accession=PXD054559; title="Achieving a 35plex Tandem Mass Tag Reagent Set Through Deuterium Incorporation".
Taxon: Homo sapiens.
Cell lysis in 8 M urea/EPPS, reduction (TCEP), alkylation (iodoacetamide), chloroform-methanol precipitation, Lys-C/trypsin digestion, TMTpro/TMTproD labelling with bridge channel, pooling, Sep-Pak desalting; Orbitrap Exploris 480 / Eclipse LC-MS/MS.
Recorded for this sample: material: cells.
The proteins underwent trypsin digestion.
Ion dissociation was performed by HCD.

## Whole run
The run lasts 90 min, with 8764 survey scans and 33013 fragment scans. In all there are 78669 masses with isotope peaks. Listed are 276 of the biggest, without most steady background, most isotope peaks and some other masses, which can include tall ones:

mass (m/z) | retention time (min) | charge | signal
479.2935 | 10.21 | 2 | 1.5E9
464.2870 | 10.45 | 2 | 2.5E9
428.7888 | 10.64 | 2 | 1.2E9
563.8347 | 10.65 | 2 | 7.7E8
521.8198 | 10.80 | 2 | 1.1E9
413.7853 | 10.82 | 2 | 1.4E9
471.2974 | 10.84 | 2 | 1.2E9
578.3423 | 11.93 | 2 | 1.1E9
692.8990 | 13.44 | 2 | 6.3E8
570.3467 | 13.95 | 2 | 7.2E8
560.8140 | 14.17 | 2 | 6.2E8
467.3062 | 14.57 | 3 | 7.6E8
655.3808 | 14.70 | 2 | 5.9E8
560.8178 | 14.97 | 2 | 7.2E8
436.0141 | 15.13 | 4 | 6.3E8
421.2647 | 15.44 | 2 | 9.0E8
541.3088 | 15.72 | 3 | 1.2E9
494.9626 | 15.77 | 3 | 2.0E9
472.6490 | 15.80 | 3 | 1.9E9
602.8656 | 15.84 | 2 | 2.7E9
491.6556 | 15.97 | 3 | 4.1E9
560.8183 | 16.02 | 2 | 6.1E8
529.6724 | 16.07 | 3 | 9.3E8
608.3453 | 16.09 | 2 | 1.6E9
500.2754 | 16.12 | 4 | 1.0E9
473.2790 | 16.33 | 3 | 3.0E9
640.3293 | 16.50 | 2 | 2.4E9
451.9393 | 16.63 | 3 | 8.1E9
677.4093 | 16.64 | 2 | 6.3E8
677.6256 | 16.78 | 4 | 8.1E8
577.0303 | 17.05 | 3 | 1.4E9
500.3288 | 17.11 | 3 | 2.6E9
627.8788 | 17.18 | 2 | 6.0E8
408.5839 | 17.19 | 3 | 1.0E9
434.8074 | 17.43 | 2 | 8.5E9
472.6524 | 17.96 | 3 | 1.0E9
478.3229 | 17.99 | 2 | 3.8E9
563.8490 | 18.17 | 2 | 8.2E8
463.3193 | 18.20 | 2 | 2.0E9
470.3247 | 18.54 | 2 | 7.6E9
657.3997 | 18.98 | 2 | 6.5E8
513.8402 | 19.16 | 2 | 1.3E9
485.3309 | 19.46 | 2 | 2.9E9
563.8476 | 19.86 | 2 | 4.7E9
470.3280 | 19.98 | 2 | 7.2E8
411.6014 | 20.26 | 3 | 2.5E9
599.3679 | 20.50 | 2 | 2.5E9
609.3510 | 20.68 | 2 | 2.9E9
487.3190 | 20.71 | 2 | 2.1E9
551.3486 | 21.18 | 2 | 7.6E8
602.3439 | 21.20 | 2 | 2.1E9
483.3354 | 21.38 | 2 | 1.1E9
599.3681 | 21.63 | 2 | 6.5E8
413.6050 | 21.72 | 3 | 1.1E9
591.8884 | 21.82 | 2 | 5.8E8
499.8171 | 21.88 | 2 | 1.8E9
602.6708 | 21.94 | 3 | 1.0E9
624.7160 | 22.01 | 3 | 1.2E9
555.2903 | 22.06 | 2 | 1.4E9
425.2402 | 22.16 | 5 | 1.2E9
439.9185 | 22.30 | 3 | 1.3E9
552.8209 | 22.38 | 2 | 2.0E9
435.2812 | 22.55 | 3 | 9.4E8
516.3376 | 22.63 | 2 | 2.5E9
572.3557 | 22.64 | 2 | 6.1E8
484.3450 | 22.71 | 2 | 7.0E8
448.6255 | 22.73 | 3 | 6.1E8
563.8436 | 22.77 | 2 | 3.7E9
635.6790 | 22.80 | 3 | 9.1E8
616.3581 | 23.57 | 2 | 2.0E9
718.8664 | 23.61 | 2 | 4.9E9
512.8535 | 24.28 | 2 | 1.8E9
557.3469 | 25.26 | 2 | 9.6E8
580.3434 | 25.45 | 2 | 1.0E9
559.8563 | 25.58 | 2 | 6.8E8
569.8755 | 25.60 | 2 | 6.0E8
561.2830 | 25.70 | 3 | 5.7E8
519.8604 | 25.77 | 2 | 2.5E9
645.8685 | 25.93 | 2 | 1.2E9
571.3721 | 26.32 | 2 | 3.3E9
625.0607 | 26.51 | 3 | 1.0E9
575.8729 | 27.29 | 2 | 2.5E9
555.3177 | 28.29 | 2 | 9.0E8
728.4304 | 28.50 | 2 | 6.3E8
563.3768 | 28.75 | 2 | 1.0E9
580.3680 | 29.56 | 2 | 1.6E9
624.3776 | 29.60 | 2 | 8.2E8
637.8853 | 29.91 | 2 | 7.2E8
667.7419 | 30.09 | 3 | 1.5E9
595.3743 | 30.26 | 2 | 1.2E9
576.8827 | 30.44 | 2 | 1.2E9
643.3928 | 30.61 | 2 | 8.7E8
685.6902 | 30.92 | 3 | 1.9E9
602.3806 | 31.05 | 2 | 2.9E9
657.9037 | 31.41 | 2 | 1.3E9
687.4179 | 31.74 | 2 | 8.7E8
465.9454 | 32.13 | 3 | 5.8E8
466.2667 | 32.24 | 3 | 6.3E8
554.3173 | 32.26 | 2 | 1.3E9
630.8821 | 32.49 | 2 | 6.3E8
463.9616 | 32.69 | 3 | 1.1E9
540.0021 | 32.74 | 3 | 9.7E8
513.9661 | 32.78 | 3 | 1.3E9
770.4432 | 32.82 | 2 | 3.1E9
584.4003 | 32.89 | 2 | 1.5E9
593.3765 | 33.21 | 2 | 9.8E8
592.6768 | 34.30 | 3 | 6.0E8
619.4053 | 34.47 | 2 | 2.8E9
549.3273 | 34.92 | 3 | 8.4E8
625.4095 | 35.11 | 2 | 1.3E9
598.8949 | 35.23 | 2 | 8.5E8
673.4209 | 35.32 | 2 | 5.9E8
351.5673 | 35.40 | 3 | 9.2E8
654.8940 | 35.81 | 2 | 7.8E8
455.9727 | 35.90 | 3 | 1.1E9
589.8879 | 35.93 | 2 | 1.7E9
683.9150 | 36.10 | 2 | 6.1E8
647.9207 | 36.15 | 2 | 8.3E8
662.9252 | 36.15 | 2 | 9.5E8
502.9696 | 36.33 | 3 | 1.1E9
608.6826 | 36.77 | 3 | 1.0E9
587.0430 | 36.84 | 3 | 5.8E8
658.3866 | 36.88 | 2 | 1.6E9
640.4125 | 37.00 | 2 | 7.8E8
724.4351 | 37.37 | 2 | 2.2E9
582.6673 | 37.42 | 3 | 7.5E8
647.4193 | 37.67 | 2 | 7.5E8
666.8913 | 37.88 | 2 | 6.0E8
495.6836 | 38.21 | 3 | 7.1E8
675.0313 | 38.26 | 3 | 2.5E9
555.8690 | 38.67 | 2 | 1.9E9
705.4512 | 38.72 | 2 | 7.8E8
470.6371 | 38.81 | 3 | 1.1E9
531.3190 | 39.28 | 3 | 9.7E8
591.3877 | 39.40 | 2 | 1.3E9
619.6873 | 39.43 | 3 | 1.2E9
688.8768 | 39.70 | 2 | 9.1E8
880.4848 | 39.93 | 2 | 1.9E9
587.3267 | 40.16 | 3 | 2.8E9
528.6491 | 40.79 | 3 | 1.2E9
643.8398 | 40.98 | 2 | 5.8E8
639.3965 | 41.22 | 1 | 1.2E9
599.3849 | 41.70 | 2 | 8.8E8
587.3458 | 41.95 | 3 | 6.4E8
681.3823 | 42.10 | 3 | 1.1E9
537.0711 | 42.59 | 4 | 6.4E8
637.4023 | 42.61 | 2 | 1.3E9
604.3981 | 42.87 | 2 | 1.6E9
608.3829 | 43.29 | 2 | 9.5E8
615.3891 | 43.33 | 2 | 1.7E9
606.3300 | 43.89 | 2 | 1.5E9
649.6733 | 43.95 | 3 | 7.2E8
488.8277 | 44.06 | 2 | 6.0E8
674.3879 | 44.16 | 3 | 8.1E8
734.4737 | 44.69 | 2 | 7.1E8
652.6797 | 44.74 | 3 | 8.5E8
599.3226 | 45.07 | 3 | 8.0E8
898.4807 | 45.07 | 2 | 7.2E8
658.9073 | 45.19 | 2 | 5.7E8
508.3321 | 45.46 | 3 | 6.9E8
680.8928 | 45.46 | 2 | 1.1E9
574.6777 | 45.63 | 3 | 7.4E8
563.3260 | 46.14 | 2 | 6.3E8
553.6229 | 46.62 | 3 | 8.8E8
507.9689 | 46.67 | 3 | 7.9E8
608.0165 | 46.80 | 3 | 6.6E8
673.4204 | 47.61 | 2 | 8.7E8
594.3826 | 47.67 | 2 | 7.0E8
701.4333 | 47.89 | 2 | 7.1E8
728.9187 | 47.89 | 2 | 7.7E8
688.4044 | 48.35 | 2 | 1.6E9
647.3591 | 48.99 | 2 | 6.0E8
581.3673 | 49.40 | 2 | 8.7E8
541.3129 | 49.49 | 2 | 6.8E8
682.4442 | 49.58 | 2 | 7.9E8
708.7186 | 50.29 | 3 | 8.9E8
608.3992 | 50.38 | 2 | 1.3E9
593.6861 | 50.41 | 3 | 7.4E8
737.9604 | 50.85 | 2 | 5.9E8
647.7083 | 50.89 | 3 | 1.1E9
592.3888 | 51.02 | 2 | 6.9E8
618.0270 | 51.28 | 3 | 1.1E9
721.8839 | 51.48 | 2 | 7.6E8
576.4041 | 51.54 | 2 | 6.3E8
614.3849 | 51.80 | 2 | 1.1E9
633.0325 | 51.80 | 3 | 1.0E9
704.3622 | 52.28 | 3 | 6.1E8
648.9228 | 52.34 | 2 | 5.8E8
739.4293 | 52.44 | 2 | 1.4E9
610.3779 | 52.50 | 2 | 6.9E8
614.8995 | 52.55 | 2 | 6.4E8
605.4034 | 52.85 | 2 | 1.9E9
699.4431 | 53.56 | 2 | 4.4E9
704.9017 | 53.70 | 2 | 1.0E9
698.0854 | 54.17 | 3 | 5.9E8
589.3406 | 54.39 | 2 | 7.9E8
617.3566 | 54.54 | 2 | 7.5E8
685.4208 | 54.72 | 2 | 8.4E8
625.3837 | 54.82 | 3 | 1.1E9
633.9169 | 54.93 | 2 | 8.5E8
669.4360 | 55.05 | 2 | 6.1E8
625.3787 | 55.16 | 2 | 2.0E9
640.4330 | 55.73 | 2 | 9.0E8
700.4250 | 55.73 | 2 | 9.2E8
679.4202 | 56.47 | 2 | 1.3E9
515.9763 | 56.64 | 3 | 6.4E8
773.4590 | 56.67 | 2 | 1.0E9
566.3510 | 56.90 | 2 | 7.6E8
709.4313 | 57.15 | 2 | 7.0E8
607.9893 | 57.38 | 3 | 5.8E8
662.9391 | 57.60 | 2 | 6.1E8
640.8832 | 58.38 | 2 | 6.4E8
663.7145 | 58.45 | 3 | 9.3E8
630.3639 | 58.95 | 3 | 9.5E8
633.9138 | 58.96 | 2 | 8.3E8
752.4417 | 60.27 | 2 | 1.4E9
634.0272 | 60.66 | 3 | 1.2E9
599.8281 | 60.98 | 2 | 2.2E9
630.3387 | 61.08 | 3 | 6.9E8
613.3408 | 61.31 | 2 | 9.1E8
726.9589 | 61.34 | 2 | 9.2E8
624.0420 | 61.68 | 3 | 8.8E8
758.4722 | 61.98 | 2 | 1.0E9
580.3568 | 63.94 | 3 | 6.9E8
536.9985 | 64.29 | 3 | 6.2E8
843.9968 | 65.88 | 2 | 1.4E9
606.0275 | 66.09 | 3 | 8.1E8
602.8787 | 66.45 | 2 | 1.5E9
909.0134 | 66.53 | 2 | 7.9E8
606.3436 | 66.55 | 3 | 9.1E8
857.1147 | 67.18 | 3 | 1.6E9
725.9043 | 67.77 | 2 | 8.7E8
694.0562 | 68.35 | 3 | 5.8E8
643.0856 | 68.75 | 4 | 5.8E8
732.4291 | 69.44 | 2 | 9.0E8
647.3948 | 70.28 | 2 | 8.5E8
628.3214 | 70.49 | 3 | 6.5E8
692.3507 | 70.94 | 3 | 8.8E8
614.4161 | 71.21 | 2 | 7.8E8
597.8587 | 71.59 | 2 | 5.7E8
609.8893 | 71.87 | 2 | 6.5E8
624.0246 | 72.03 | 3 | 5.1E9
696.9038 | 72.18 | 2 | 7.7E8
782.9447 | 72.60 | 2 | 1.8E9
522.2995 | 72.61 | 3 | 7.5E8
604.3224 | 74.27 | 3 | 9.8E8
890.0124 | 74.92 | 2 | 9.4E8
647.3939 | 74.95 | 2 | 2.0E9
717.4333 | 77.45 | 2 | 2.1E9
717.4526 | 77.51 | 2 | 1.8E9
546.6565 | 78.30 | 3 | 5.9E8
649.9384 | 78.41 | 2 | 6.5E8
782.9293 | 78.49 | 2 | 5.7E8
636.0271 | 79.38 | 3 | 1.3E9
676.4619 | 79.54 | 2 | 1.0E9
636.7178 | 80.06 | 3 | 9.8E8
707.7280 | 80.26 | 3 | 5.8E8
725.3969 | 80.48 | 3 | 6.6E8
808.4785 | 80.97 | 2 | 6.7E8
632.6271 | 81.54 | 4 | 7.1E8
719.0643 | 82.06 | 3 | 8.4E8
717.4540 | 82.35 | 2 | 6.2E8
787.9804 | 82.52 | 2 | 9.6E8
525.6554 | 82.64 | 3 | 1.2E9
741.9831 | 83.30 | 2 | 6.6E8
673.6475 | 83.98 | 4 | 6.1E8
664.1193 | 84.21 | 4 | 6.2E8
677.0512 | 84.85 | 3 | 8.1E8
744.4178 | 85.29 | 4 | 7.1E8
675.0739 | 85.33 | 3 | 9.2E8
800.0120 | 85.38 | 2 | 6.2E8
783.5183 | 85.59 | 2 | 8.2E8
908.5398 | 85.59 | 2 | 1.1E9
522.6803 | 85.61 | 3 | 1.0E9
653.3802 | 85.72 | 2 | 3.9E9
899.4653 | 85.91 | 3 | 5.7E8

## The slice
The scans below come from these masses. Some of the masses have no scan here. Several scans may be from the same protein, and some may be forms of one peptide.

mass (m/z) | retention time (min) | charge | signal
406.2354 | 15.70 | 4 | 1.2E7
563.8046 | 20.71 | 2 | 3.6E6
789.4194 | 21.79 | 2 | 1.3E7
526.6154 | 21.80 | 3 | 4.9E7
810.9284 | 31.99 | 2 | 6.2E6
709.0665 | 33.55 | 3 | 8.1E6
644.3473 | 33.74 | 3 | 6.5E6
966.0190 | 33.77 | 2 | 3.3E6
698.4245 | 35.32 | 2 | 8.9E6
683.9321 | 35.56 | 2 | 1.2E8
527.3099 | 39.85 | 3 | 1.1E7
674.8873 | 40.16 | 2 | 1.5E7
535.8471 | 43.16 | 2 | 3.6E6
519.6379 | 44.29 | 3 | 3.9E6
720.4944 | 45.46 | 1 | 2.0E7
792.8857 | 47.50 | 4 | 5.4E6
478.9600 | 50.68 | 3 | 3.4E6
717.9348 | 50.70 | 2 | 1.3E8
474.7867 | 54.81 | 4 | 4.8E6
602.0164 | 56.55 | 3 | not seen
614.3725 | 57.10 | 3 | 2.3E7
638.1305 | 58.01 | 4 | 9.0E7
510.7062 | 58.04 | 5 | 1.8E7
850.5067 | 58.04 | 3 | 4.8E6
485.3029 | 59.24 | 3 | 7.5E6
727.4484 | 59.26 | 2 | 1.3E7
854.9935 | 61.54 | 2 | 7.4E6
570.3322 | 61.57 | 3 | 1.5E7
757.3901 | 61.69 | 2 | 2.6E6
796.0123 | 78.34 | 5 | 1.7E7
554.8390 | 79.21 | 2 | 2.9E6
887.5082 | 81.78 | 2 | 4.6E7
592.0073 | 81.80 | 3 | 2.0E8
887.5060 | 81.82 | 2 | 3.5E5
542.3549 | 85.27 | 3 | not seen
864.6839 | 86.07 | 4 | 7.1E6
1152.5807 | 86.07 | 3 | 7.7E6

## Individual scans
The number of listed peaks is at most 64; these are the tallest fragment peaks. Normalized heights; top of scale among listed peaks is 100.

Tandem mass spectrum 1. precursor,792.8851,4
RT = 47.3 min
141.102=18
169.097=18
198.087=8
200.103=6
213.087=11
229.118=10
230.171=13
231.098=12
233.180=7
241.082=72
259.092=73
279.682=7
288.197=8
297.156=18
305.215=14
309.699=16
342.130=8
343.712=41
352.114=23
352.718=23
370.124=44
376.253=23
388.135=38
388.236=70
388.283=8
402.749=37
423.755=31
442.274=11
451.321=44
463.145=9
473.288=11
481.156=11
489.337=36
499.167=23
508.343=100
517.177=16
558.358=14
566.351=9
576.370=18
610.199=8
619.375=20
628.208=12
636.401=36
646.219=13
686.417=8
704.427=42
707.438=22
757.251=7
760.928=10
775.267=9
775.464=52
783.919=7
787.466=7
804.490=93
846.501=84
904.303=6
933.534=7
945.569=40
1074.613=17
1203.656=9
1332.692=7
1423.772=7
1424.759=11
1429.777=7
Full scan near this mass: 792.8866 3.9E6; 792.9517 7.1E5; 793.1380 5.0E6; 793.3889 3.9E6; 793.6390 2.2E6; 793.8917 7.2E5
Assignments: 141.102 [internal PA-CO]; 169.097 [internal PA]; 200.103 [internal QA]; 229.118 [internal VE]; 231.098 [internal EE-CO]; 241.082 [internal EE-H2O]; 259.092 [internal EE]; 297.156 [internal PAQ]; 305.215 [whole tag]; 370.124 [internal EEE-H2O]; 376.253 [b1]; 388.135 [internal EEE]; 402.749 [y5++]; 451.321 [y1]; 489.337 [b2]; 508.343 [y2]; 517.177 [internal EEEE]; 558.358 [b3-H2O]; 576.370 [b3]; 619.375 [y3-NH3]; 636.401 [y3]; 686.417 [b4-H2O]; 704.427 [b4]; 707.438 [y4]; 775.464 [b5]; 787.466 [y5-NH3]; 804.490 [y5]; 846.501 [b6]; 933.534 [y6]; 945.569 [b7]; 1074.613 [b8]; 1203.656 [b9]; 1332.692 [b10]
Sequence: [+304.2071]-ALSQAAVEEEEEEEEEEEPAQGK[+304.2071] (prob. 0.99)
From: RRP12-like protein (RRP12, Q5JTH9)

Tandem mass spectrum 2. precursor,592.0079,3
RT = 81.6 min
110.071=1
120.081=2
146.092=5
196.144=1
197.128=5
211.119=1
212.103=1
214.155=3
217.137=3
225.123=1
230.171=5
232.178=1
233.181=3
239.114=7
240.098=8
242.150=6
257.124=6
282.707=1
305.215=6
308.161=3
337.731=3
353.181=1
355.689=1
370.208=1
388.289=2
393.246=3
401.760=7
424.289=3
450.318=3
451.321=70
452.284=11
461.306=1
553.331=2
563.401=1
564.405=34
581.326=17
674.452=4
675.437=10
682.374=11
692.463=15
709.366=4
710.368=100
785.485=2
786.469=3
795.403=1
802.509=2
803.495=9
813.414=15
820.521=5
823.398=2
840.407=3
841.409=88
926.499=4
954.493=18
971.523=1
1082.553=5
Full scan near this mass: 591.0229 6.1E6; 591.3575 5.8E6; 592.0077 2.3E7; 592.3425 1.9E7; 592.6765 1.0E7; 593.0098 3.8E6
Assignments: 120.081 [imm(F)]; 214.155 [internal IQ-CO]; 242.150 [internal IQ]; 257.124 [internal QQ]; 282.707 [y2++]; 305.215 [whole tag]; 370.208 [internal IQQ]; 424.289 [a1]; 451.321 [y1]; 452.284 [b1]; 553.331 [a2]; 564.405 [y2]; 581.326 [b2]; 674.452 [y3-H2O]; 675.437 [y3-NH3]; 682.374 [a3]; 692.463 [y3]; 710.368 [b3]; 802.509 [y4-H2O]; 803.495 [y4-NH3]; 813.414 [a4]; 820.521 [y4]; 823.398 [b4-H2O]; 841.409 [b4]; 926.499 [a5]; 954.493 [b5]; 1082.553 [b6]
Sequence: [+304.2071]-FEEMIQQIK[+304.2071] (prob. 0.99)
From: T-complex protein 1 subunit epsilon (CCT5, P48643)

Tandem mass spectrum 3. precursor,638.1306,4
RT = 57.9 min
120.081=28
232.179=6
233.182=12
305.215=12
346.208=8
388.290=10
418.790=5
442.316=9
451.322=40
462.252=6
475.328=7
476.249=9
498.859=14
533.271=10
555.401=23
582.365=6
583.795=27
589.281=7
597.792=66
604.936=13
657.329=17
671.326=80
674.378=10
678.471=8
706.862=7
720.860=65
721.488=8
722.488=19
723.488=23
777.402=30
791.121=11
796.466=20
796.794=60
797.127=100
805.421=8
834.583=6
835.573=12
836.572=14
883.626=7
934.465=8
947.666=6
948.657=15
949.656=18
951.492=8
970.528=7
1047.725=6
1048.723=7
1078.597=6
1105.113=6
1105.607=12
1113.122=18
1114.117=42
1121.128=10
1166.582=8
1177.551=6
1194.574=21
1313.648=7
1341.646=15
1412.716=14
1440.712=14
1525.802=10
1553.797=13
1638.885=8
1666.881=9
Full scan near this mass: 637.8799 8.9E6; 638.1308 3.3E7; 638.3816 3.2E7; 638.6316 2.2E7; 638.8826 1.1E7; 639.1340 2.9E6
Assignments: 120.081 [imm(F)]; 305.215 [whole tag]; 346.208 [b3++]; 442.316 [y2++]; 451.322 [y1]; 476.249 [b5++]; 498.859 [y3++]; 533.271 [b6++]; 555.401 [y4++]; 589.281 [b7-NH3++]; 597.792 [b7++]; 604.936 [y5++]; 671.326 [b8++]; 674.378 [b3-NH3]; 678.471 [y6++]; 720.860 [b9++]; 777.402 [b10++]; 805.421 [b4-NH3]; 883.626 [y2]; 934.465 [b5-NH3]; 951.492 [b5]; 1166.582 [a7]; 1177.551 [b7-NH3]; 1194.574 [b7]; 1313.648 [a8]; 1341.646 [b8]; 1412.716 [a9]; 1440.712 [b9]; 1525.802 [a10]; 1553.797 [b10]; 1638.885 [a11]; 1666.881 [b11]
Sequence: [+304.2071]-RTEMENEFVLIK[+304.2071]K[+304.2071] (prob. 0.99)
From: Keratin, type II cytoskeletal 8 (KRT8, P05787) (or a close relative)

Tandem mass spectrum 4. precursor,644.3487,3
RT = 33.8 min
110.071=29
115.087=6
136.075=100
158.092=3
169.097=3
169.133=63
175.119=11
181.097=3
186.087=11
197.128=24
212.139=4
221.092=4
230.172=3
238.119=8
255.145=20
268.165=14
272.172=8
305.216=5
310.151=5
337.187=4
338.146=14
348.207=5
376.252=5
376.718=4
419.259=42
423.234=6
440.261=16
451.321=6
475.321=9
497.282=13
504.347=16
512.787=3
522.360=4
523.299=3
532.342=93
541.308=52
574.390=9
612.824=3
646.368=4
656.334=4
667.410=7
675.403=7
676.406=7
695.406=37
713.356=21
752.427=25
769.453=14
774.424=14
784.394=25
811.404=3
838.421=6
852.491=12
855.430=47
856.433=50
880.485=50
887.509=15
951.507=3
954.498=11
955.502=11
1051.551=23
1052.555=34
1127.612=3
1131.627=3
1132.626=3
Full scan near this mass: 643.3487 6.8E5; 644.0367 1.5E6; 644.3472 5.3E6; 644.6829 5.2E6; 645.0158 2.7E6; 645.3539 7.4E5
Assignments: 136.075 [imm(Y)]; 158.092 [y1-NH3]; 169.097 [internal PA]; 169.133 [internal PV-CO]; 175.119 [y1]; 186.087 [internal GQ]; 197.128 [internal PV]; 221.092 [internal YG]; 255.145 [y2-NH3]; 268.165 [internal PVA]; 272.172 [y2]; 305.216 [whole tag]; 419.259 [b1]; 423.234 [y4-NH3]; 440.261 [y4]; 504.347 [a2]; 523.299 [y5-H2O]; 532.342 [b2]; 541.308 [y5]; 656.334 [y6]; 667.410 [a3]; 695.406 [b3]; 713.356 [y7]; 752.427 [b4]; 784.394 [y8]; 852.491 [a5]; 855.430 [y9]; 856.433 [y9 isotope]; 880.485 [b5]; 954.498 [y10]; 955.502 [y10 isotope]; 1051.551 [y11]
Sequence: [+304.2071]-NLYGQPVAAGDTPAPR (prob. 0.99)
From: RRP12-like protein (RRP12, Q5JTH9)

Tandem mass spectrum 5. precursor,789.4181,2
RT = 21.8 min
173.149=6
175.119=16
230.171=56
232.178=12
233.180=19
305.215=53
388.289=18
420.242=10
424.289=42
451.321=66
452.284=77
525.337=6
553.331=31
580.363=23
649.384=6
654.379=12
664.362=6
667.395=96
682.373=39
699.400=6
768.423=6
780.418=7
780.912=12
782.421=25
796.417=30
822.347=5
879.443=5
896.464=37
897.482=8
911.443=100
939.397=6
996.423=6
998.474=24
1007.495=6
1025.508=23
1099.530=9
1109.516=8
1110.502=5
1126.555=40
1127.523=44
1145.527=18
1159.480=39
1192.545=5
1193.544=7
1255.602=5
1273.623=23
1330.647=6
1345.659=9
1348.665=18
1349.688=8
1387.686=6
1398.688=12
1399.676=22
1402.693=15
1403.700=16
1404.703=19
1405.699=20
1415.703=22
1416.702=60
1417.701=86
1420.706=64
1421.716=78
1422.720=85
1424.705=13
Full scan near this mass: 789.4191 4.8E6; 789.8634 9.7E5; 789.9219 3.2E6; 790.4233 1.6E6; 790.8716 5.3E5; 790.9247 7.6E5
Assignments: 305.215 [whole tag]; 424.289 [a1]; 451.321 [y1]; 452.284 [b1]; 525.337 [a2]; 553.331 [b2]; 580.363 [y2]; 649.384 [y3-H2O]; 654.379 [a3]; 664.362 [b3-H2O]; 667.395 [y3]; 682.373 [b3]; 768.423 [a4]; 780.418 [parent-H2O++]; 780.912 [parent-NH3++]; 782.421 [y4]; 796.417 [b4]; 879.443 [y5-NH3]; 896.464 [y5]; 911.443 [b5]; 998.474 [b6]; 1007.495 [y6-H2O]; 1025.508 [y6]; 1099.530 [a7]; 1109.516 [b7-H2O]; 1110.502 [b7-NH3]; 1126.555 [y7]; 1127.523 [b7]
Sequence: [+304.2071]-FTENDSEK[+304.2071] (prob. 0.99)
From: Beta-catenin-like protein 1 (CTNNBL1, Q8WYA6)

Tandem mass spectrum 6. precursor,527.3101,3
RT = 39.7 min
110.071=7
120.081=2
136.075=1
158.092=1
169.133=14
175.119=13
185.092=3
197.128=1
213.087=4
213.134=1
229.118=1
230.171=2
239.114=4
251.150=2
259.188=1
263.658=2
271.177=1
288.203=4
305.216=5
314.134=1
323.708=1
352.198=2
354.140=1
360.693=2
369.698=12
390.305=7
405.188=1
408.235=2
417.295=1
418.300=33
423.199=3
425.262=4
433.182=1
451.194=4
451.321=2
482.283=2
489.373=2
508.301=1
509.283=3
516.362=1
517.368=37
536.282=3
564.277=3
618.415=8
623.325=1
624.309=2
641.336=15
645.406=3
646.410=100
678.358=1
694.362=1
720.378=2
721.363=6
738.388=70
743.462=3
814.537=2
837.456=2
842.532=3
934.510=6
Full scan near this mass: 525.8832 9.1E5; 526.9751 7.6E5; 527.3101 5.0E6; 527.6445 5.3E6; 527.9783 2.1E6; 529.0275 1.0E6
Assignments: 110.071 [imm(H)]; 158.092 [y1-NH3]; 169.133 [internal PV-CO]; 175.119 [y1]; 185.092 [internal PD-CO]; 197.128 [internal PV]; 213.087 [internal PD]; 213.134 [y3++]; 229.118 [internal VE]; 239.114 [internal TH]; 251.150 [internal HL]; 263.658 [y4++]; 271.177 [y2-NH3]; 288.203 [y2]; 305.216 [whole tag]; 314.134 [internal PDT]; 352.198 [internal THL]; 354.140 [internal DTH]; 360.693 [y6-H2O++]; 369.698 [y6++]; 390.305 [a1]; 408.235 [y3-NH3]; 418.300 [b1]; 425.262 [y3]; 451.194 [internal PDTH]; 489.373 [a2]; 508.301 [y4-H2O]; 509.283 [y4-NH3]; 517.368 [b2]; 564.277 [internal PDTHL]; 618.415 [a3]; 623.325 [y5-H2O]; 624.309 [y5-NH3]; 641.336 [y5]; 646.410 [b3]; 720.378 [y6-H2O]; 721.363 [y6-NH3]; 738.388 [y6]; 743.462 [b4]; 814.537 [a5]; 837.456 [y7]; 842.532 [b5]; 934.510 [y8]
Sequence: [+304.2071]-LVEPVPDTHLR (prob. 0.99)
From: Probable E3 ubiquitin-protein ligase MID2 (MID2, Q9UJV3)

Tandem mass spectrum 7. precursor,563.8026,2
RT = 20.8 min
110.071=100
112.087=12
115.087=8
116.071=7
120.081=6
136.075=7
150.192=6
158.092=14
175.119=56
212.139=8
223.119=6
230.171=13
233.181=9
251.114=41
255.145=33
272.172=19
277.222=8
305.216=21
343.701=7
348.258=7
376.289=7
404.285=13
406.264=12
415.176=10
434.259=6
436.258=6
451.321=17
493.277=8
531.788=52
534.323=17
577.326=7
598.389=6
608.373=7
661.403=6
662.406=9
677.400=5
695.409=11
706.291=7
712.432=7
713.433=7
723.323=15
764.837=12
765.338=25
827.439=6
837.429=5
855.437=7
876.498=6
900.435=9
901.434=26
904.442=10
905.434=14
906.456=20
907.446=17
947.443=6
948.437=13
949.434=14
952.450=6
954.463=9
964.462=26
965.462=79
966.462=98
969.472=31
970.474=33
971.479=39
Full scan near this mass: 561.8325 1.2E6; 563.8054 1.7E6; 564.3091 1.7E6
Assignments: 112.087 [imm(R-NH3)]; 120.081 [imm(F)]; 158.092 [y1-NH3]; 175.119 [y1]; 251.114 [y4-H2O++]; 255.145 [y2-NH3]; 272.172 [y2]; 305.216 [whole tag]; 376.289 [a1]; 404.285 [b1]; 415.176 [y3-NH3]; 608.373 [b3]; 677.400 [b4-H2O]; 695.409 [b4]; 706.291 [y6-NH3]; 723.323 [y6]; 827.439 [a5]; 837.429 [b5-H2O]; 855.437 [b5]
Sequence: [+304.2071]-VFGSC[+57.0215]PR (prob. 0.99)
From: Proteasome assembly chaperone 1 (PSMG1, O95456)

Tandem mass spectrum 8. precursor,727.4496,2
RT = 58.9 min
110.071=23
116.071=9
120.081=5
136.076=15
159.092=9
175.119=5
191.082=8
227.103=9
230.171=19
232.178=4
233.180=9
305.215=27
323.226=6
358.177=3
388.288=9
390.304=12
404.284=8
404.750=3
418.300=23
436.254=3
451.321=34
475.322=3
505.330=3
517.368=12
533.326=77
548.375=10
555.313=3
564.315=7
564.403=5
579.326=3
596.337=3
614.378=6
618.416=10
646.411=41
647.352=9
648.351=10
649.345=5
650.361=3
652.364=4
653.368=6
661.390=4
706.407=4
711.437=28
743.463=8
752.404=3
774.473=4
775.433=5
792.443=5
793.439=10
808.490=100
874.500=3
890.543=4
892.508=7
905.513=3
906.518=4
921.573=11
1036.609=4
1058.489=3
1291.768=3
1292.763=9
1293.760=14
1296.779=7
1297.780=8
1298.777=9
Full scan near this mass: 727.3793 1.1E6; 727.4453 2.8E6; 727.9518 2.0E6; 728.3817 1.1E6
Assignments: 136.076 [imm(Y)]; 305.215 [whole tag]; 358.177 [internal PPY]; 390.304 [a1]; 404.750 [y4++]; 418.300 [b1]; 451.321 [y1]; 505.330 [a2]; 533.326 [b2]; 614.378 [y2]; 618.416 [a3]; 646.411 [b3]; 711.437 [y3]; 743.463 [b4]; 808.490 [y4]; 921.573 [y5]; 1036.609 [y6]
Sequence: [+304.2071]-LDLPPYK[+304.2071] (prob. 0.99)
From: NEDD4-like E3 ubiquitin-protein ligase WWP2 (WWP2, O00308) (or a close relative)

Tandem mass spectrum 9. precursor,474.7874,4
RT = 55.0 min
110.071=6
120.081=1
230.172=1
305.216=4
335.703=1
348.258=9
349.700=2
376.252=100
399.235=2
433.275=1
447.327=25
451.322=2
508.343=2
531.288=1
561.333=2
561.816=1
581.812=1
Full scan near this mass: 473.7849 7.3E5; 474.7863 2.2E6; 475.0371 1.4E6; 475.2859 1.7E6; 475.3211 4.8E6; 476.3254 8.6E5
Assignments: 110.071 [imm(H)]; 305.216 [whole tag]; 349.700 [b3++]; 399.235 [b4++]; 433.275 [b1]; 451.322 [y1]; 508.343 [y2]; 531.288 [b6++]; 561.333 [b2]; 581.812 [b7++]
Sequence: [+304.2071]-QQHVIETLIGK[+304.2071] plus a sodium ion in place of a proton (+21.982 Da), site not determined (prob. 0.40)
From: T-complex protein 1 subunit epsilon (CCT5, P48643), if the peptide is right

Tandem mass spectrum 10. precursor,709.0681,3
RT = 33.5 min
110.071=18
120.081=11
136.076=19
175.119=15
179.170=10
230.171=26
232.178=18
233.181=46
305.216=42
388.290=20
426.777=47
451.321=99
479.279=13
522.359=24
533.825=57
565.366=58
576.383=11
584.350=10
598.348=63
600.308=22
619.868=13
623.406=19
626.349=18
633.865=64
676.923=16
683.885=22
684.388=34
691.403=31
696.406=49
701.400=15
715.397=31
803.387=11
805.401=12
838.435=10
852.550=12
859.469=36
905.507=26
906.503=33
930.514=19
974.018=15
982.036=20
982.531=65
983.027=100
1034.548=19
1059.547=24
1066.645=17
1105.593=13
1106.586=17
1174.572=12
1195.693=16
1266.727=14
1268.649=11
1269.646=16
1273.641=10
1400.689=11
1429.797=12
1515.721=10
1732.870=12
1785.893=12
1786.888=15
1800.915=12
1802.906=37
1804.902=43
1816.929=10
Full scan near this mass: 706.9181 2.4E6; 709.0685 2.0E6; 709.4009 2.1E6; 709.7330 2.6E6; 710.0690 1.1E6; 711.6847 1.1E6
Assignments: 136.076 [imm(Y)]; 305.216 [whole tag]; 426.777 [b2++]; 451.321 [y1]; 533.825 [b4++]; 565.366 [y2]; 598.348 [b5++]; 633.865 [b6++]; 696.406 [y3]; 715.397 [b7++]; 852.550 [b2]; 859.469 [y4]; 930.514 [y5]; 1059.547 [y6]; 1066.645 [b4]; 1174.572 [y7]; 1195.693 [b5]; 1266.727 [b6]; 1273.641 [y8]; 1429.797 [b7]
Sequence: [+304.2071]-K[+304.2071]DVDEAYMNK[+304.2071] (prob. 0.99)
From: Keratin, type II cytoskeletal 8 (KRT8, P05787) (or a close relative)

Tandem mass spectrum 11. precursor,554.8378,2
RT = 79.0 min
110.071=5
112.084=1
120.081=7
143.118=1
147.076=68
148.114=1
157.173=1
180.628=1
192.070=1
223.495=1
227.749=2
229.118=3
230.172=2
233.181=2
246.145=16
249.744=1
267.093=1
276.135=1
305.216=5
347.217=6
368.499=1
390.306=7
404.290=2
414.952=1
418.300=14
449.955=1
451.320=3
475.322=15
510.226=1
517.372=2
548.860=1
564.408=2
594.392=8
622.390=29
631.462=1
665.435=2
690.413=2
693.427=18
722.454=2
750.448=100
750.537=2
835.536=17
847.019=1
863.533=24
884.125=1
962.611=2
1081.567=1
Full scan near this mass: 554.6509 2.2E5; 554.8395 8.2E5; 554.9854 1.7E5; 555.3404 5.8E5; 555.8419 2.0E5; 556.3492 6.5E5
Assignments: 120.081 [imm(F)]; 147.076 [y1]; 229.118 [y2-NH3]; 246.145 [y2]; 276.135 [internal GFA]; 305.216 [whole tag]; 390.306 [a1]; 418.300 [b1]; 475.322 [b2]; 594.392 [a3]; 622.390 [b3]; 665.435 [a4]; 693.427 [b4]; 722.454 [a5]; 750.448 [b5]; 835.536 [a6]; 863.533 [b6]; 962.611 [b7]
Sequence: [+304.2071]-LGFAGLVQ (prob. 0.99)
From: T-complex protein 1 subunit epsilon (CCT5, P48643)

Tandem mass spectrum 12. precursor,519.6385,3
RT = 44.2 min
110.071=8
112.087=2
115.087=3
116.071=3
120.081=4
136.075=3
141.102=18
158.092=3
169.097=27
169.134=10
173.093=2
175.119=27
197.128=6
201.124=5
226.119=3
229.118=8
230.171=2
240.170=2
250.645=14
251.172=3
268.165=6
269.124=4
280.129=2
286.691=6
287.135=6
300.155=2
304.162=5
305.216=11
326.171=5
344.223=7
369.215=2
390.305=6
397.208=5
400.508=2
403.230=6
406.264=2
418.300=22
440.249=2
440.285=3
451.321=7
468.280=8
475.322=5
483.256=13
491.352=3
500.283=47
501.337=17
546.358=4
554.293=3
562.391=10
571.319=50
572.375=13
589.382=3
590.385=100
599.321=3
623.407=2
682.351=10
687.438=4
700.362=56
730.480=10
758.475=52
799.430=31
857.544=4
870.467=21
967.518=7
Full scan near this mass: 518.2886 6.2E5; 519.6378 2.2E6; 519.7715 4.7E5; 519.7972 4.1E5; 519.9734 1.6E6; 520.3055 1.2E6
Assignments: 112.087 [imm(R-NH3)]; 141.102 [internal AP-CO]; 158.092 [y1-NH3]; 169.097 [internal AP]; 169.134 [internal PV-CO]; 173.093 [internal TA]; 175.119 [y1]; 197.128 [internal PV]; 201.124 [internal VE-CO]; 229.118 [internal VE]; 250.645 [y4++]; 268.165 [internal PAV]; 287.135 [y2-NH3]; 300.155 [internal AVE]; 304.162 [y2]; 305.216 [whole tag]; 326.171 [internal PVE]; 390.305 [a1]; 397.208 [internal PAVE]; 403.230 [y3]; 418.300 [b1]; 483.256 [y4-NH3]; 491.352 [a2]; 500.283 [y4]; 501.337 [b2-H2O]; 554.293 [y5-NH3]; 562.391 [a3]; 571.319 [y5]; 572.375 [b3-H2O]; 590.385 [b3]; 682.351 [y6-H2O]; 687.438 [b4]; 700.362 [y6]; 730.480 [a5]; 758.475 [b5]; 799.430 [y7]; 857.544 [b6]; 870.467 [y8]; 967.518 [y9]
Sequence: [+304.2071]-LTAPAVEAPVER (prob. 0.99)
From: Protein phosphatase 1 regulatory subunit 16A (PPP1R16A, Q96I34)

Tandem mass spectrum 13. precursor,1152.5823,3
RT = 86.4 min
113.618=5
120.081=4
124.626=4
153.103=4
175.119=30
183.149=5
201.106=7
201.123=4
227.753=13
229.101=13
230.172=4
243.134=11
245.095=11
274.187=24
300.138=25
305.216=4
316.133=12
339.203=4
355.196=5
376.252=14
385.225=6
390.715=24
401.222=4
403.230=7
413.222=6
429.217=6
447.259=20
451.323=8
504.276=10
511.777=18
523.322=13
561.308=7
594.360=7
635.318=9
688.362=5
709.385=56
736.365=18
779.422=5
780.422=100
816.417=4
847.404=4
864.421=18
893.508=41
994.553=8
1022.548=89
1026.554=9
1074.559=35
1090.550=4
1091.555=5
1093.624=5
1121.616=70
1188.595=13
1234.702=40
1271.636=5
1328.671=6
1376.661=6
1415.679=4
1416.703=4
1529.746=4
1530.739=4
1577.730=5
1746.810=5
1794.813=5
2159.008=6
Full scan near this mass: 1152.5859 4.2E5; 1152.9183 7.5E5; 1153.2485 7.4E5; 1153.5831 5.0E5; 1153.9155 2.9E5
Assignments: 120.081 [imm(F)]; 175.119 [y1]; 201.123 [internal LS]; 243.134 [internal LE]; 245.095 [internal PM[+15.9949]]; 274.187 [y2]; 305.216 [whole tag]; 316.133 [internal PM[+15.9949]A]; 339.203 [internal PIQ]; 376.252 [b1]; 403.230 [y3]; 429.217 [internal IPM[+15.9949]A]; 504.276 [y4]; 523.322 [b2]; 594.360 [b3]; 635.318 [y5]; 709.385 [b4]; 736.365 [y6]; 780.422 [b5]; 847.404 [y7-NH3]; 864.421 [y7]; 893.508 [b6]; 994.553 [a7]; 1022.548 [b7]; 1074.559 [y9]; 1093.624 [a8]; 1121.616 [b8]; 1188.595 [y10]; 1234.702 [b9]; 1376.661 [y12]; 1577.730 [y14]
Sequence: [+304.2071]-AFADALEVIPM[+15.9949]ALSENSGMNPIQTMTEVR (prob. 0.98)
From: T-complex protein 1 subunit epsilon (CCT5, P48643)

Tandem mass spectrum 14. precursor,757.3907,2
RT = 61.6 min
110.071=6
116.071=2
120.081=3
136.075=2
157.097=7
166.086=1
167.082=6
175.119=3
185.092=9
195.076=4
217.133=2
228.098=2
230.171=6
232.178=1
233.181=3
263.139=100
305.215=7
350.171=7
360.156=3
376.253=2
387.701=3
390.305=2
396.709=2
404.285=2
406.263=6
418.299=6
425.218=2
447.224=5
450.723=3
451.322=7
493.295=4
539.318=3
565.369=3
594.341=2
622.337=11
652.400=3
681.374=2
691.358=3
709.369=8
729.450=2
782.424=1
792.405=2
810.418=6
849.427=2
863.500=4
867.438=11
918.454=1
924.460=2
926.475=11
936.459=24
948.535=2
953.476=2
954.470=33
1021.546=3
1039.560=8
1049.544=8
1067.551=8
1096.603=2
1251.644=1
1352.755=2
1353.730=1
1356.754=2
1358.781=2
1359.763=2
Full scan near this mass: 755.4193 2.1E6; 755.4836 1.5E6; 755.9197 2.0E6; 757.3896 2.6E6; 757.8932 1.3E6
Assignments: 120.081 [imm(F)]; 157.097 [internal PS-CO]; 166.086 [y1]; 167.082 [internal PS-H2O]; 185.092 [internal PS]; 263.139 [y2]; 305.215 [whole tag]; 350.171 [y3]; 406.263 [b1]; 447.224 [y4]; 493.295 [b2]; 594.341 [a3]; 622.337 [b3]; 681.374 [a4]; 691.358 [b4-H2O]; 709.369 [b4]; 782.424 [a5]; 792.405 [b5-H2O]; 810.418 [b5]; 849.427 [b6-H2O]; 867.438 [b6]; 926.475 [a7]; 936.459 [b7-H2O]; 954.470 [b7]; 1039.560 [a8]; 1049.544 [b8-H2O]; 1067.551 [b8]; 1251.644 [b10]
Sequence: [+304.2071]-TSESTGSLPSPF (prob. 0.99)
From: Proteasome assembly chaperone 1 (PSMG1, O95456)

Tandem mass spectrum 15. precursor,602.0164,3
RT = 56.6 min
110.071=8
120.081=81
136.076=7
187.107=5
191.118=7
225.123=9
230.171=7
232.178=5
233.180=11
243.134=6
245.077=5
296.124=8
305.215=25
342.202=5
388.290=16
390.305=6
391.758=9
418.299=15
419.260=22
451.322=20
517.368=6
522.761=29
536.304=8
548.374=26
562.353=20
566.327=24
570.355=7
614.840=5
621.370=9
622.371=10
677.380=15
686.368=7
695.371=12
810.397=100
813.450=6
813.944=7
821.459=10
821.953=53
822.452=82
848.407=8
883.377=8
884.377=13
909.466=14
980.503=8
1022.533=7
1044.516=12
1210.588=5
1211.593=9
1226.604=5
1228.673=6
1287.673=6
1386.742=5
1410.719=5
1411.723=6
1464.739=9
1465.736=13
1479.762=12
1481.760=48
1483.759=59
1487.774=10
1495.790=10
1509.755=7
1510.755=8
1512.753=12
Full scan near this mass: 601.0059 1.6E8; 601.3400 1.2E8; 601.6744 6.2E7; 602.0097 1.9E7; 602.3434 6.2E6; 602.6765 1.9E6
Assignments: 305.215 [whole tag]; 390.305 [a1]; 418.299 [b1]; 451.322 [y1]; 517.368 [b2]; 536.304 [y7++]; 548.374 [y2]; 1044.516 [b7]; 1287.673 [y9]; 1386.742 [y10]
Sequence: [+304.2071]-LVSESSDVLPK[+304.2071] with a sodium ion in place of a proton (+21.982 Da); the site is not settled (prob. 0.40)
From: Keratin, type II cytoskeletal 8 (KRT8, P05787) (or a close relative), if the peptide is right

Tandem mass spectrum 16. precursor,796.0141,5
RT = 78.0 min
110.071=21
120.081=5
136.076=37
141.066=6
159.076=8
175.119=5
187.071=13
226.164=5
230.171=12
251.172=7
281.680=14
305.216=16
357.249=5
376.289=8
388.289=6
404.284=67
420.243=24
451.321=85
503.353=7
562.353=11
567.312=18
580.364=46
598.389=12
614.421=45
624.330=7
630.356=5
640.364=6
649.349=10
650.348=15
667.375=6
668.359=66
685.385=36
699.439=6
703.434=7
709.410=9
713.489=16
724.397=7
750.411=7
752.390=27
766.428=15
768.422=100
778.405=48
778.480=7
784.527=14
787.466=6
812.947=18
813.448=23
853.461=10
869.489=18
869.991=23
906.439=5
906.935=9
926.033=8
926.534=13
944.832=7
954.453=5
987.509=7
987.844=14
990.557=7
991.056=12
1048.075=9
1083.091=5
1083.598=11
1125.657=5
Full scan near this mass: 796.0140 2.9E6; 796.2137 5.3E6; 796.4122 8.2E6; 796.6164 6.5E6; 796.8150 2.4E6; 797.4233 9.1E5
Assignments: 110.071 [imm(H)]; 136.076 [imm(Y)]; 159.076 [internal GE-CO]; 187.071 [internal GE]; 226.164 [y1++]; 281.680 [y2-H2O++]; 305.216 [whole tag]; 376.289 [a1]; 404.284 [b1]; 451.321 [y1]; 562.353 [y2-H2O]; 580.364 [y2]; 614.421 [b3]; 709.410 [y3]; 713.489 [b4]; 766.428 [y4]; 784.527 [b5]; 812.947 [b12++]; 813.448 [b12++ isotope]; 853.461 [y5]; 869.489 [b13++]; 869.991 [b13++ isotope]; 906.439 [y13++]; 906.935 [y13++ isotope]; 926.033 [b14++]; 926.534 [b14++ isotope]; 987.509 [b24+++]; 987.844 [b24+++ isotope]; 990.557 [b15++]; 991.056 [b15++ isotope]; 1083.091 [b17++]; 1083.598 [b17++ isotope]; 1125.657 [b8]
Sequence: [+304.2071]-VPLVAPEDLRDDIIENAPTTHTEEYSGEEK[+304.2071] (prob. 0.99)
From: Protein arginine N-methyltransferase 5 (PRMT5, O14744)

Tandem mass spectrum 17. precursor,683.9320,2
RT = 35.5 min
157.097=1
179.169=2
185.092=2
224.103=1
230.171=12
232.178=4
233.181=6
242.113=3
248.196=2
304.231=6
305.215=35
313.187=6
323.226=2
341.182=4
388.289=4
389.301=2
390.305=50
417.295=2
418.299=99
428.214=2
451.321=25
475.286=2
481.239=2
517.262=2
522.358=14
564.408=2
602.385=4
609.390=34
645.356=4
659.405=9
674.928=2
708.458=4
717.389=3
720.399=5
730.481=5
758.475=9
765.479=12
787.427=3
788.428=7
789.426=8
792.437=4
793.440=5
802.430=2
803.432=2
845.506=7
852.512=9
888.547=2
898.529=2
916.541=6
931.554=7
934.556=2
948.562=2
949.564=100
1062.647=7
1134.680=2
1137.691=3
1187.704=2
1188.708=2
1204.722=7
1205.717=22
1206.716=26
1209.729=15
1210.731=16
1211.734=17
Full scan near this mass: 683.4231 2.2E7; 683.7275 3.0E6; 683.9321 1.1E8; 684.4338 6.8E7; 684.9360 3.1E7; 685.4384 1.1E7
Assignments: 157.097 [internal GV]; 185.092 [internal PS]; 224.103 [internal PSG-H2O]; 242.113 [internal PSG]; 305.215 [whole tag]; 341.182 [internal PSGV]; 390.305 [a1]; 418.299 [b1]; 428.214 [internal PSGVS]; 451.321 [y1]; 475.286 [y7++]; 522.358 [y2]; 602.385 [b3]; 609.390 [y3]; 659.405 [b4]; 674.928 [parent-H2O++]; 708.458 [y4]; 730.481 [a5]; 758.475 [b5]; 765.479 [y5]; 845.506 [b6]; 852.512 [y6]; 888.547 [a7]; 898.529 [b7-H2O]; 916.541 [b7]; 931.554 [y7-H2O]; 949.564 [y7]
Sequence: [+304.2071]-LPSGVSAK[+304.2071] (prob. 0.99)
From: RRP12-like protein (RRP12, Q5JTH9)

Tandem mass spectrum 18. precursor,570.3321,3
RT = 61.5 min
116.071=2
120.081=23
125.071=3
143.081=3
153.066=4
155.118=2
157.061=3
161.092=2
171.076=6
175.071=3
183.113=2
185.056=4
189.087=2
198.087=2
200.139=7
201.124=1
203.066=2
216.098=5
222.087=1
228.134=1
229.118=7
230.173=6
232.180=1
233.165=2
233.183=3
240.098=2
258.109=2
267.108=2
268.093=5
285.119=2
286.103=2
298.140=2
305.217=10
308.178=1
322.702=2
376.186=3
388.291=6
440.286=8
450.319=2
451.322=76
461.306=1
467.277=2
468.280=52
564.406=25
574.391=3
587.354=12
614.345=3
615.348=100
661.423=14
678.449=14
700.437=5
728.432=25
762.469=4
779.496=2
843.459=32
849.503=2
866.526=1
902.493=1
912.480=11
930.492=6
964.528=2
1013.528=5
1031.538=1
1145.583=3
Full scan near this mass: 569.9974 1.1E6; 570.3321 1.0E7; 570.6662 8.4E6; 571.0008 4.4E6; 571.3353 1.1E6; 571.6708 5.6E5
Assignments: 120.081 [imm(F)]; 161.092 [internal ST-CO]; 171.076 [internal ST-H2O]; 175.071 [internal DS-CO]; 185.056 [internal DS-H2O]; 189.087 [internal ST]; 198.087 [internal TN-H2O]; 200.139 [internal NL-CO]; 201.124 [internal ID-CO]; 203.066 [internal DS]; 216.098 [internal TN]; 228.134 [internal NL]; 229.118 [internal ID]; 305.217 [whole tag]; 376.186 [internal FID]; 440.286 [a1]; 451.322 [y1]; 468.280 [b1]; 564.406 [y2]; 587.354 [a2]; 615.348 [b2]; 661.423 [y3-NH3]; 678.449 [y3]; 700.437 [a3]; 728.432 [b3]; 762.469 [y4-NH3]; 779.496 [y4]; 843.459 [b4]; 849.503 [y5-NH3]; 866.526 [y5]; 902.493 [a5]; 912.480 [b5-H2O]; 930.492 [b5]; 964.528 [y6-NH3]; 1013.528 [b6-H2O]; 1031.538 [b6]; 1145.583 [b7]
Sequence: [+304.2071]-YFIDSTNLK[+304.2071] (prob. 0.99)
From: Zinc finger protein 593 (ZNF593, O00488)

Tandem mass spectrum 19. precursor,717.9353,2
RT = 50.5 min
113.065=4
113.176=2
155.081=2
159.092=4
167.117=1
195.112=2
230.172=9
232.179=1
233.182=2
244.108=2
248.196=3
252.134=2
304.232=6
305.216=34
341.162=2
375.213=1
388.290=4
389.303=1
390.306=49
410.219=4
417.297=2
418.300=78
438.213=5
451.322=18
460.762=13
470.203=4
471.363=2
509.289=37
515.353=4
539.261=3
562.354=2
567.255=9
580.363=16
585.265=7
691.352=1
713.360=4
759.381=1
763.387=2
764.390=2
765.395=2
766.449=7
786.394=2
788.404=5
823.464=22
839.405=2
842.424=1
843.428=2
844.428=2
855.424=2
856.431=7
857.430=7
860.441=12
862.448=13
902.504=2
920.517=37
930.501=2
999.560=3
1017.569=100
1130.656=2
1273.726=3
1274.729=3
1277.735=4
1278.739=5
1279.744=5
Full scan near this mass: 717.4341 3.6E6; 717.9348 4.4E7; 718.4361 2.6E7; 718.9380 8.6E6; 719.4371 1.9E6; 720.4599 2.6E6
Assignments: 155.081 [internal PG]; 159.092 [imm(W)]; 167.117 [internal PP-CO]; 195.112 [internal PP]; 244.108 [internal GW]; 252.134 [internal PPG]; 305.216 [whole tag]; 341.162 [internal PGW]; 390.306 [a1]; 418.300 [b1]; 438.213 [internal PPGW]; 451.322 [y1]; 460.762 [y5++]; 470.203 [internal PGWE]; 509.289 [y6++]; 515.353 [b2]; 562.354 [y2-H2O]; 567.255 [internal PPGWE]; 580.363 [y2]; 766.449 [y3]; 823.464 [y4]; 902.504 [y5-H2O]; 920.517 [y5]; 999.560 [y6-H2O]; 1017.569 [y6]
Sequence: [+304.2071]-LPPGWEK[+304.2071] (prob. 0.99)
From: NEDD4-like E3 ubiquitin-protein ligase WWP2 (WWP2, O00308) (or a close relative)

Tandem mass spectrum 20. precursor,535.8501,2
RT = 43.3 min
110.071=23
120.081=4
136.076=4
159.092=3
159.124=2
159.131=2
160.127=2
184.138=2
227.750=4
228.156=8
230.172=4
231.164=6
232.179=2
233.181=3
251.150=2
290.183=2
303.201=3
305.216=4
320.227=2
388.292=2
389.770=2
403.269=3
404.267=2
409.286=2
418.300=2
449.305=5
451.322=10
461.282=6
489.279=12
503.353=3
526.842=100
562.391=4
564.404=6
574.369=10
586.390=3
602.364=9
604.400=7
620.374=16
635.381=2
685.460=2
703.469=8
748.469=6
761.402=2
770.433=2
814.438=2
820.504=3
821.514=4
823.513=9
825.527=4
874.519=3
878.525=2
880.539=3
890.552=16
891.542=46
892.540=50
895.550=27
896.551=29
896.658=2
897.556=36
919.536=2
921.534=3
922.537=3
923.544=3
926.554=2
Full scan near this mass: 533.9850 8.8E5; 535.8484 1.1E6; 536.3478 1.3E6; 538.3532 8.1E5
Assignments: no ion series assigned
Sequence: unknown

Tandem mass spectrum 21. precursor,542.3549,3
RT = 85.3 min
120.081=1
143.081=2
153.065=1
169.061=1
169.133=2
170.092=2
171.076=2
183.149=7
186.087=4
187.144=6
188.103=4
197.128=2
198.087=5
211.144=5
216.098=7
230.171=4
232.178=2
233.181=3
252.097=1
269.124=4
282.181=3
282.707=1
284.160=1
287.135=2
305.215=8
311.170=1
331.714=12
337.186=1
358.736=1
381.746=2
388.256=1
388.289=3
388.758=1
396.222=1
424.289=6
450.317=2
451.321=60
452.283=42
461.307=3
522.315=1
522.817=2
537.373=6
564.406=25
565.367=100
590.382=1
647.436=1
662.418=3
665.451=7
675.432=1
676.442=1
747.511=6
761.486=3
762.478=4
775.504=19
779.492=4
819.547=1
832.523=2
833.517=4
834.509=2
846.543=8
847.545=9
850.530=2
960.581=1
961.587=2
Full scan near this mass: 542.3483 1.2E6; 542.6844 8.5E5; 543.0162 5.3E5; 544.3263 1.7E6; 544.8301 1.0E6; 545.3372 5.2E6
Assignments: 120.081 [imm(F)]; 183.149 [internal LP-CO]; 186.087 [internal AN]; 188.103 [internal NT-CO]; 198.087 [internal NT-H2O]; 211.144 [internal LP]; 216.098 [internal NT]; 269.124 [internal ANT-H2O]; 282.181 [internal PLA]; 282.707 [y2++]; 287.135 [internal ANT]; 305.215 [whole tag]; 396.222 [internal PLAN]; 424.289 [a1]; 451.321 [y1]; 452.283 [b1]; 537.373 [a2]; 564.406 [y2]; 565.367 [b2]; 647.436 [y3-H2O]; 662.418 [b3]; 665.451 [y3]; 747.511 [a4]; 761.486 [y4-H2O]; 762.478 [y4-NH3]; 775.504 [b4]; 779.492 [y4]; 832.523 [y5-H2O]; 833.517 [y5-NH3]; 846.543 [b5]; 847.545 [b5 isotope]; 850.530 [y5]; 960.581 [b6]; 961.587 [b6 isotope]
Sequence: [+304.2071]-FLPLANTLK[+304.2071] (prob. 0.90)
From: RRP12-like protein (RRP12, Q5JTH9)

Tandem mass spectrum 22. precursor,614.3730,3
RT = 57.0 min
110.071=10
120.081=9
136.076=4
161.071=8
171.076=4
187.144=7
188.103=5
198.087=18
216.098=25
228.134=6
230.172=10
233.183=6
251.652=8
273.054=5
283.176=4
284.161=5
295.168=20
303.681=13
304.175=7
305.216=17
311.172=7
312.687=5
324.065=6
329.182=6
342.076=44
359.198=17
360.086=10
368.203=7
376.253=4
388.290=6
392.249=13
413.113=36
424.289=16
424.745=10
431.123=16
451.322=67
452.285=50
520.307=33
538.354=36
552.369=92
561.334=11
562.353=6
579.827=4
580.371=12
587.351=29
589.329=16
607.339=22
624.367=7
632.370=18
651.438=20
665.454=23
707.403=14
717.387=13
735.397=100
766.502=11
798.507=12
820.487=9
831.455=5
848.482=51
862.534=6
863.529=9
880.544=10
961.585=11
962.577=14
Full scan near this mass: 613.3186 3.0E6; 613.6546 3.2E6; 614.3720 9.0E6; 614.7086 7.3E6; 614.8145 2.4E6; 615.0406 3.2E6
Assignments: 188.103 [internal QS-CO]; 198.087 [internal QS-H2O]; 216.098 [internal QS]; 228.134 [internal LN]; 305.216 [whole tag]; 311.172 [internal SQL-H2O]; 329.182 [internal SQL]; 392.249 [b1]; 451.322 [y1]; 520.307 [b2]; 552.369 [y2]; 589.329 [b3-H2O]; 607.339 [b3]; 665.454 [y3]; 707.403 [a4]; 717.387 [b4-H2O]; 735.397 [b4]; 766.502 [y4]; 820.487 [a5]; 831.455 [b5-NH3]; 848.482 [b5]; 862.534 [y5-H2O]; 880.544 [y5]
Sequence: [+304.2071]-SQSQLLNTLTK[+304.2071] (prob. 0.99)
From: U3 small nucleolar RNA-associated protein 25 homolog (UTP25, Q68CQ4)

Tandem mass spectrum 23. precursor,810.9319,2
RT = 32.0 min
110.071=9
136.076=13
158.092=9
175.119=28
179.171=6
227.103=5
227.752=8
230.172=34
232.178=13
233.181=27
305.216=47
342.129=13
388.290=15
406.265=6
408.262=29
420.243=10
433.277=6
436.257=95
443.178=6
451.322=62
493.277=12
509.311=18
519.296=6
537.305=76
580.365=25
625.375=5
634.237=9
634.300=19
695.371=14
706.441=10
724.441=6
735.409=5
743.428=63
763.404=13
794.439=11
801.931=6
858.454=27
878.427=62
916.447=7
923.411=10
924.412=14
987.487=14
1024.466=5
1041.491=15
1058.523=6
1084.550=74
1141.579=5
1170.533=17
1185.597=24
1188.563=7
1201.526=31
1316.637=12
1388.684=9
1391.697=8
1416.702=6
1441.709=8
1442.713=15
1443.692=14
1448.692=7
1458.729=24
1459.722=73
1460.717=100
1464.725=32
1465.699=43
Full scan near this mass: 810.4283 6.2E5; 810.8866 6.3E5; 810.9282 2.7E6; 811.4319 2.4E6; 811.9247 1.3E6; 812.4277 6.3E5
Assignments: 136.076 [imm(Y)]; 227.103 [internal PE]; 305.216 [whole tag]; 342.129 [internal PED]; 408.262 [a1]; 436.257 [b1]; 443.178 [internal TPED]; 451.322 [y1]; 509.311 [a2]; 519.296 [b2-H2O]; 537.305 [b2]; 580.365 [y2]; 634.237 [internal PEDYE]; 735.409 [a4]; 743.428 [y3]; 763.404 [b4]; 858.454 [y4]; 878.427 [b5]; 1041.491 [b6]; 1084.550 [y6]; 1170.533 [b7]; 1185.597 [y7]
Sequence: [+304.2071]-MTPEDYEK[+304.2071] (prob. 0.90)
From: NmrA-like family domain-containing protein 1 (NMRAL1, Q9HBL8)

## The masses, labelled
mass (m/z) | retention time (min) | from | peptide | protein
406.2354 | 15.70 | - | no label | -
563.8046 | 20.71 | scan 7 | [+304.2071]-VFGSC[+57.0215]PR | PSMG1
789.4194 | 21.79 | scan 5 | [+304.2071]-FTENDSEK[+304.2071] | CTNNBL1
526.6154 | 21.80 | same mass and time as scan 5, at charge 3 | [+304.2071]-FTENDSEK[+304.2071] | CTNNBL1
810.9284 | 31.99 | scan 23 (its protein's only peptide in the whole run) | [+304.2071]-MTPEDYEK[+304.2071] | NMRAL1 (rests on one peptide)
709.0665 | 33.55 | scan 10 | [+304.2071]-K[+304.2071]DVDEAYMNK[+304.2071] | KRT8 (or a close relative)
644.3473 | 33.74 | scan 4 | [+304.2071]-NLYGQPVAAGDTPAPR | RRP12
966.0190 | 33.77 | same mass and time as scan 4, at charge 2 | [+304.2071]-NLYGQPVAAGDTPAPR | RRP12
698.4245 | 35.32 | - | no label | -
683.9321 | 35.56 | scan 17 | [+304.2071]-LPSGVSAK[+304.2071] | RRP12
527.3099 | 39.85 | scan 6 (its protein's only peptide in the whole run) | [+304.2071]-LVEPVPDTHLR | MID2 (rests on one peptide)
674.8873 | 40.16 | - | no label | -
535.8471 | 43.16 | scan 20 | no label | -
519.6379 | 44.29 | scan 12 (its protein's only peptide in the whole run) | [+304.2071]-LTAPAVEAPVER | PPP1R16A (rests on one peptide)
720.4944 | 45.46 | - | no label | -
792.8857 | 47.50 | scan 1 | [+304.2071]-ALSQAAVEEEEEEEEEEEPAQGK[+304.2071] | RRP12
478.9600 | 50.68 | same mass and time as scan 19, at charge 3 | [+304.2071]-LPPGWEK[+304.2071] | WWP2 (or a close relative)
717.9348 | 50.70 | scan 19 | [+304.2071]-LPPGWEK[+304.2071] | WWP2 (or a close relative)
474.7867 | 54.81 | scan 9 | [+304.2071]-QQHVIETLIGK[+304.2071] and a sodium ion in place of a proton (+21.982 Da), position not fixed by the fragments (only a guess) | CCT5, if the peptide is right
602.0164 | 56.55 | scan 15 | [+304.2071]-LVSESSDVLPK[+304.2071] plus a sodium ion in place of a proton (+21.982 Da), site not determined (only a guess) | KRT8 (or a close relative), if the peptide is right
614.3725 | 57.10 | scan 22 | [+304.2071]-SQSQLLNTLTK[+304.2071] | UTP25
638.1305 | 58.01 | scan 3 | [+304.2071]-RTEMENEFVLIK[+304.2071]K[+304.2071] | KRT8 (or a close relative)
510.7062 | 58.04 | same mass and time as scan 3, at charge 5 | [+304.2071]-RTEMENEFVLIK[+304.2071]K[+304.2071] | KRT8 (or a close relative)
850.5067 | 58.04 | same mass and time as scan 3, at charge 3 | [+304.2071]-RTEMENEFVLIK[+304.2071]K[+304.2071] | KRT8 (or a close relative)
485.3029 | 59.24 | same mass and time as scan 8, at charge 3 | [+304.2071]-LDLPPYK[+304.2071] | WWP2 (or a close relative)
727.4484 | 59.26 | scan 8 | [+304.2071]-LDLPPYK[+304.2071] | WWP2 (or a close relative)
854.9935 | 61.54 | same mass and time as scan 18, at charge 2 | [+304.2071]-YFIDSTNLK[+304.2071] | ZNF593
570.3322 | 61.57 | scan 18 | [+304.2071]-YFIDSTNLK[+304.2071] | ZNF593
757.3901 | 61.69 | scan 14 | [+304.2071]-TSESTGSLPSPF | PSMG1
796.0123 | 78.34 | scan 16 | [+304.2071]-VPLVAPEDLRDDIIENAPTTHTEEYSGEEK[+304.2071] | PRMT5
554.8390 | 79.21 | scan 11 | [+304.2071]-LGFAGLVQ | CCT5
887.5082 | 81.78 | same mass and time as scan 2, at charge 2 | [+304.2071]-FEEMIQQIK[+304.2071] | CCT5
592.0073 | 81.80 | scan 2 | [+304.2071]-FEEMIQQIK[+304.2071] | CCT5
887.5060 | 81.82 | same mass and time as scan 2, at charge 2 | [+304.2071]-FEEMIQQIK[+304.2071] | CCT5
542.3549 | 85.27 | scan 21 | [+304.2071]-FLPLANTLK[+304.2071] | RRP12
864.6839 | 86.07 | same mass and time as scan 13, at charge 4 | [+304.2071]-AFADALEVIPM[+15.9949]ALSENSGMNPIQTMTEVR | CCT5
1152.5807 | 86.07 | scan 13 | [+304.2071]-AFADALEVIPM[+15.9949]ALSENSGMNPIQTMTEVR | CCT5

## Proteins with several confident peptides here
- Scans 1, 4, 17 and 21: 4 peptides of RRP12-like protein (RRP12, Q5JTH9). These scans cover residues 7-14, 589-597, 695-710 and 1047-1069 of its 1297 residues.
- Scans 2, 11 and 13: 3 peptides of T-complex protein 1 subunit epsilon (CCT5, P48643). These scans cover residues 285-293, 353-360 and 450-478 of its 541 residues. Scan 9 may belong here too.
- Scans 3 and 10: 2 peptides of Keratin, type II cytoskeletal 8 (KRT8, P05787). These scans cover residues 186-207 of its 483 residues. Scan 15 may belong here too.
- Scans 7 and 14: 2 peptides of Proteasome assembly chaperone 1 (PSMG1, O95456). These scans cover residues 153-159 and 177-188 of its 288 residues.
- Scans 8 and 19: 2 peptides of NEDD4-like E3 ubiquitin-protein ligase WWP2 (WWP2, O00308). These scans cover residues 332-338 and 842-848 of its 870 residues. Each could also come from a close relative.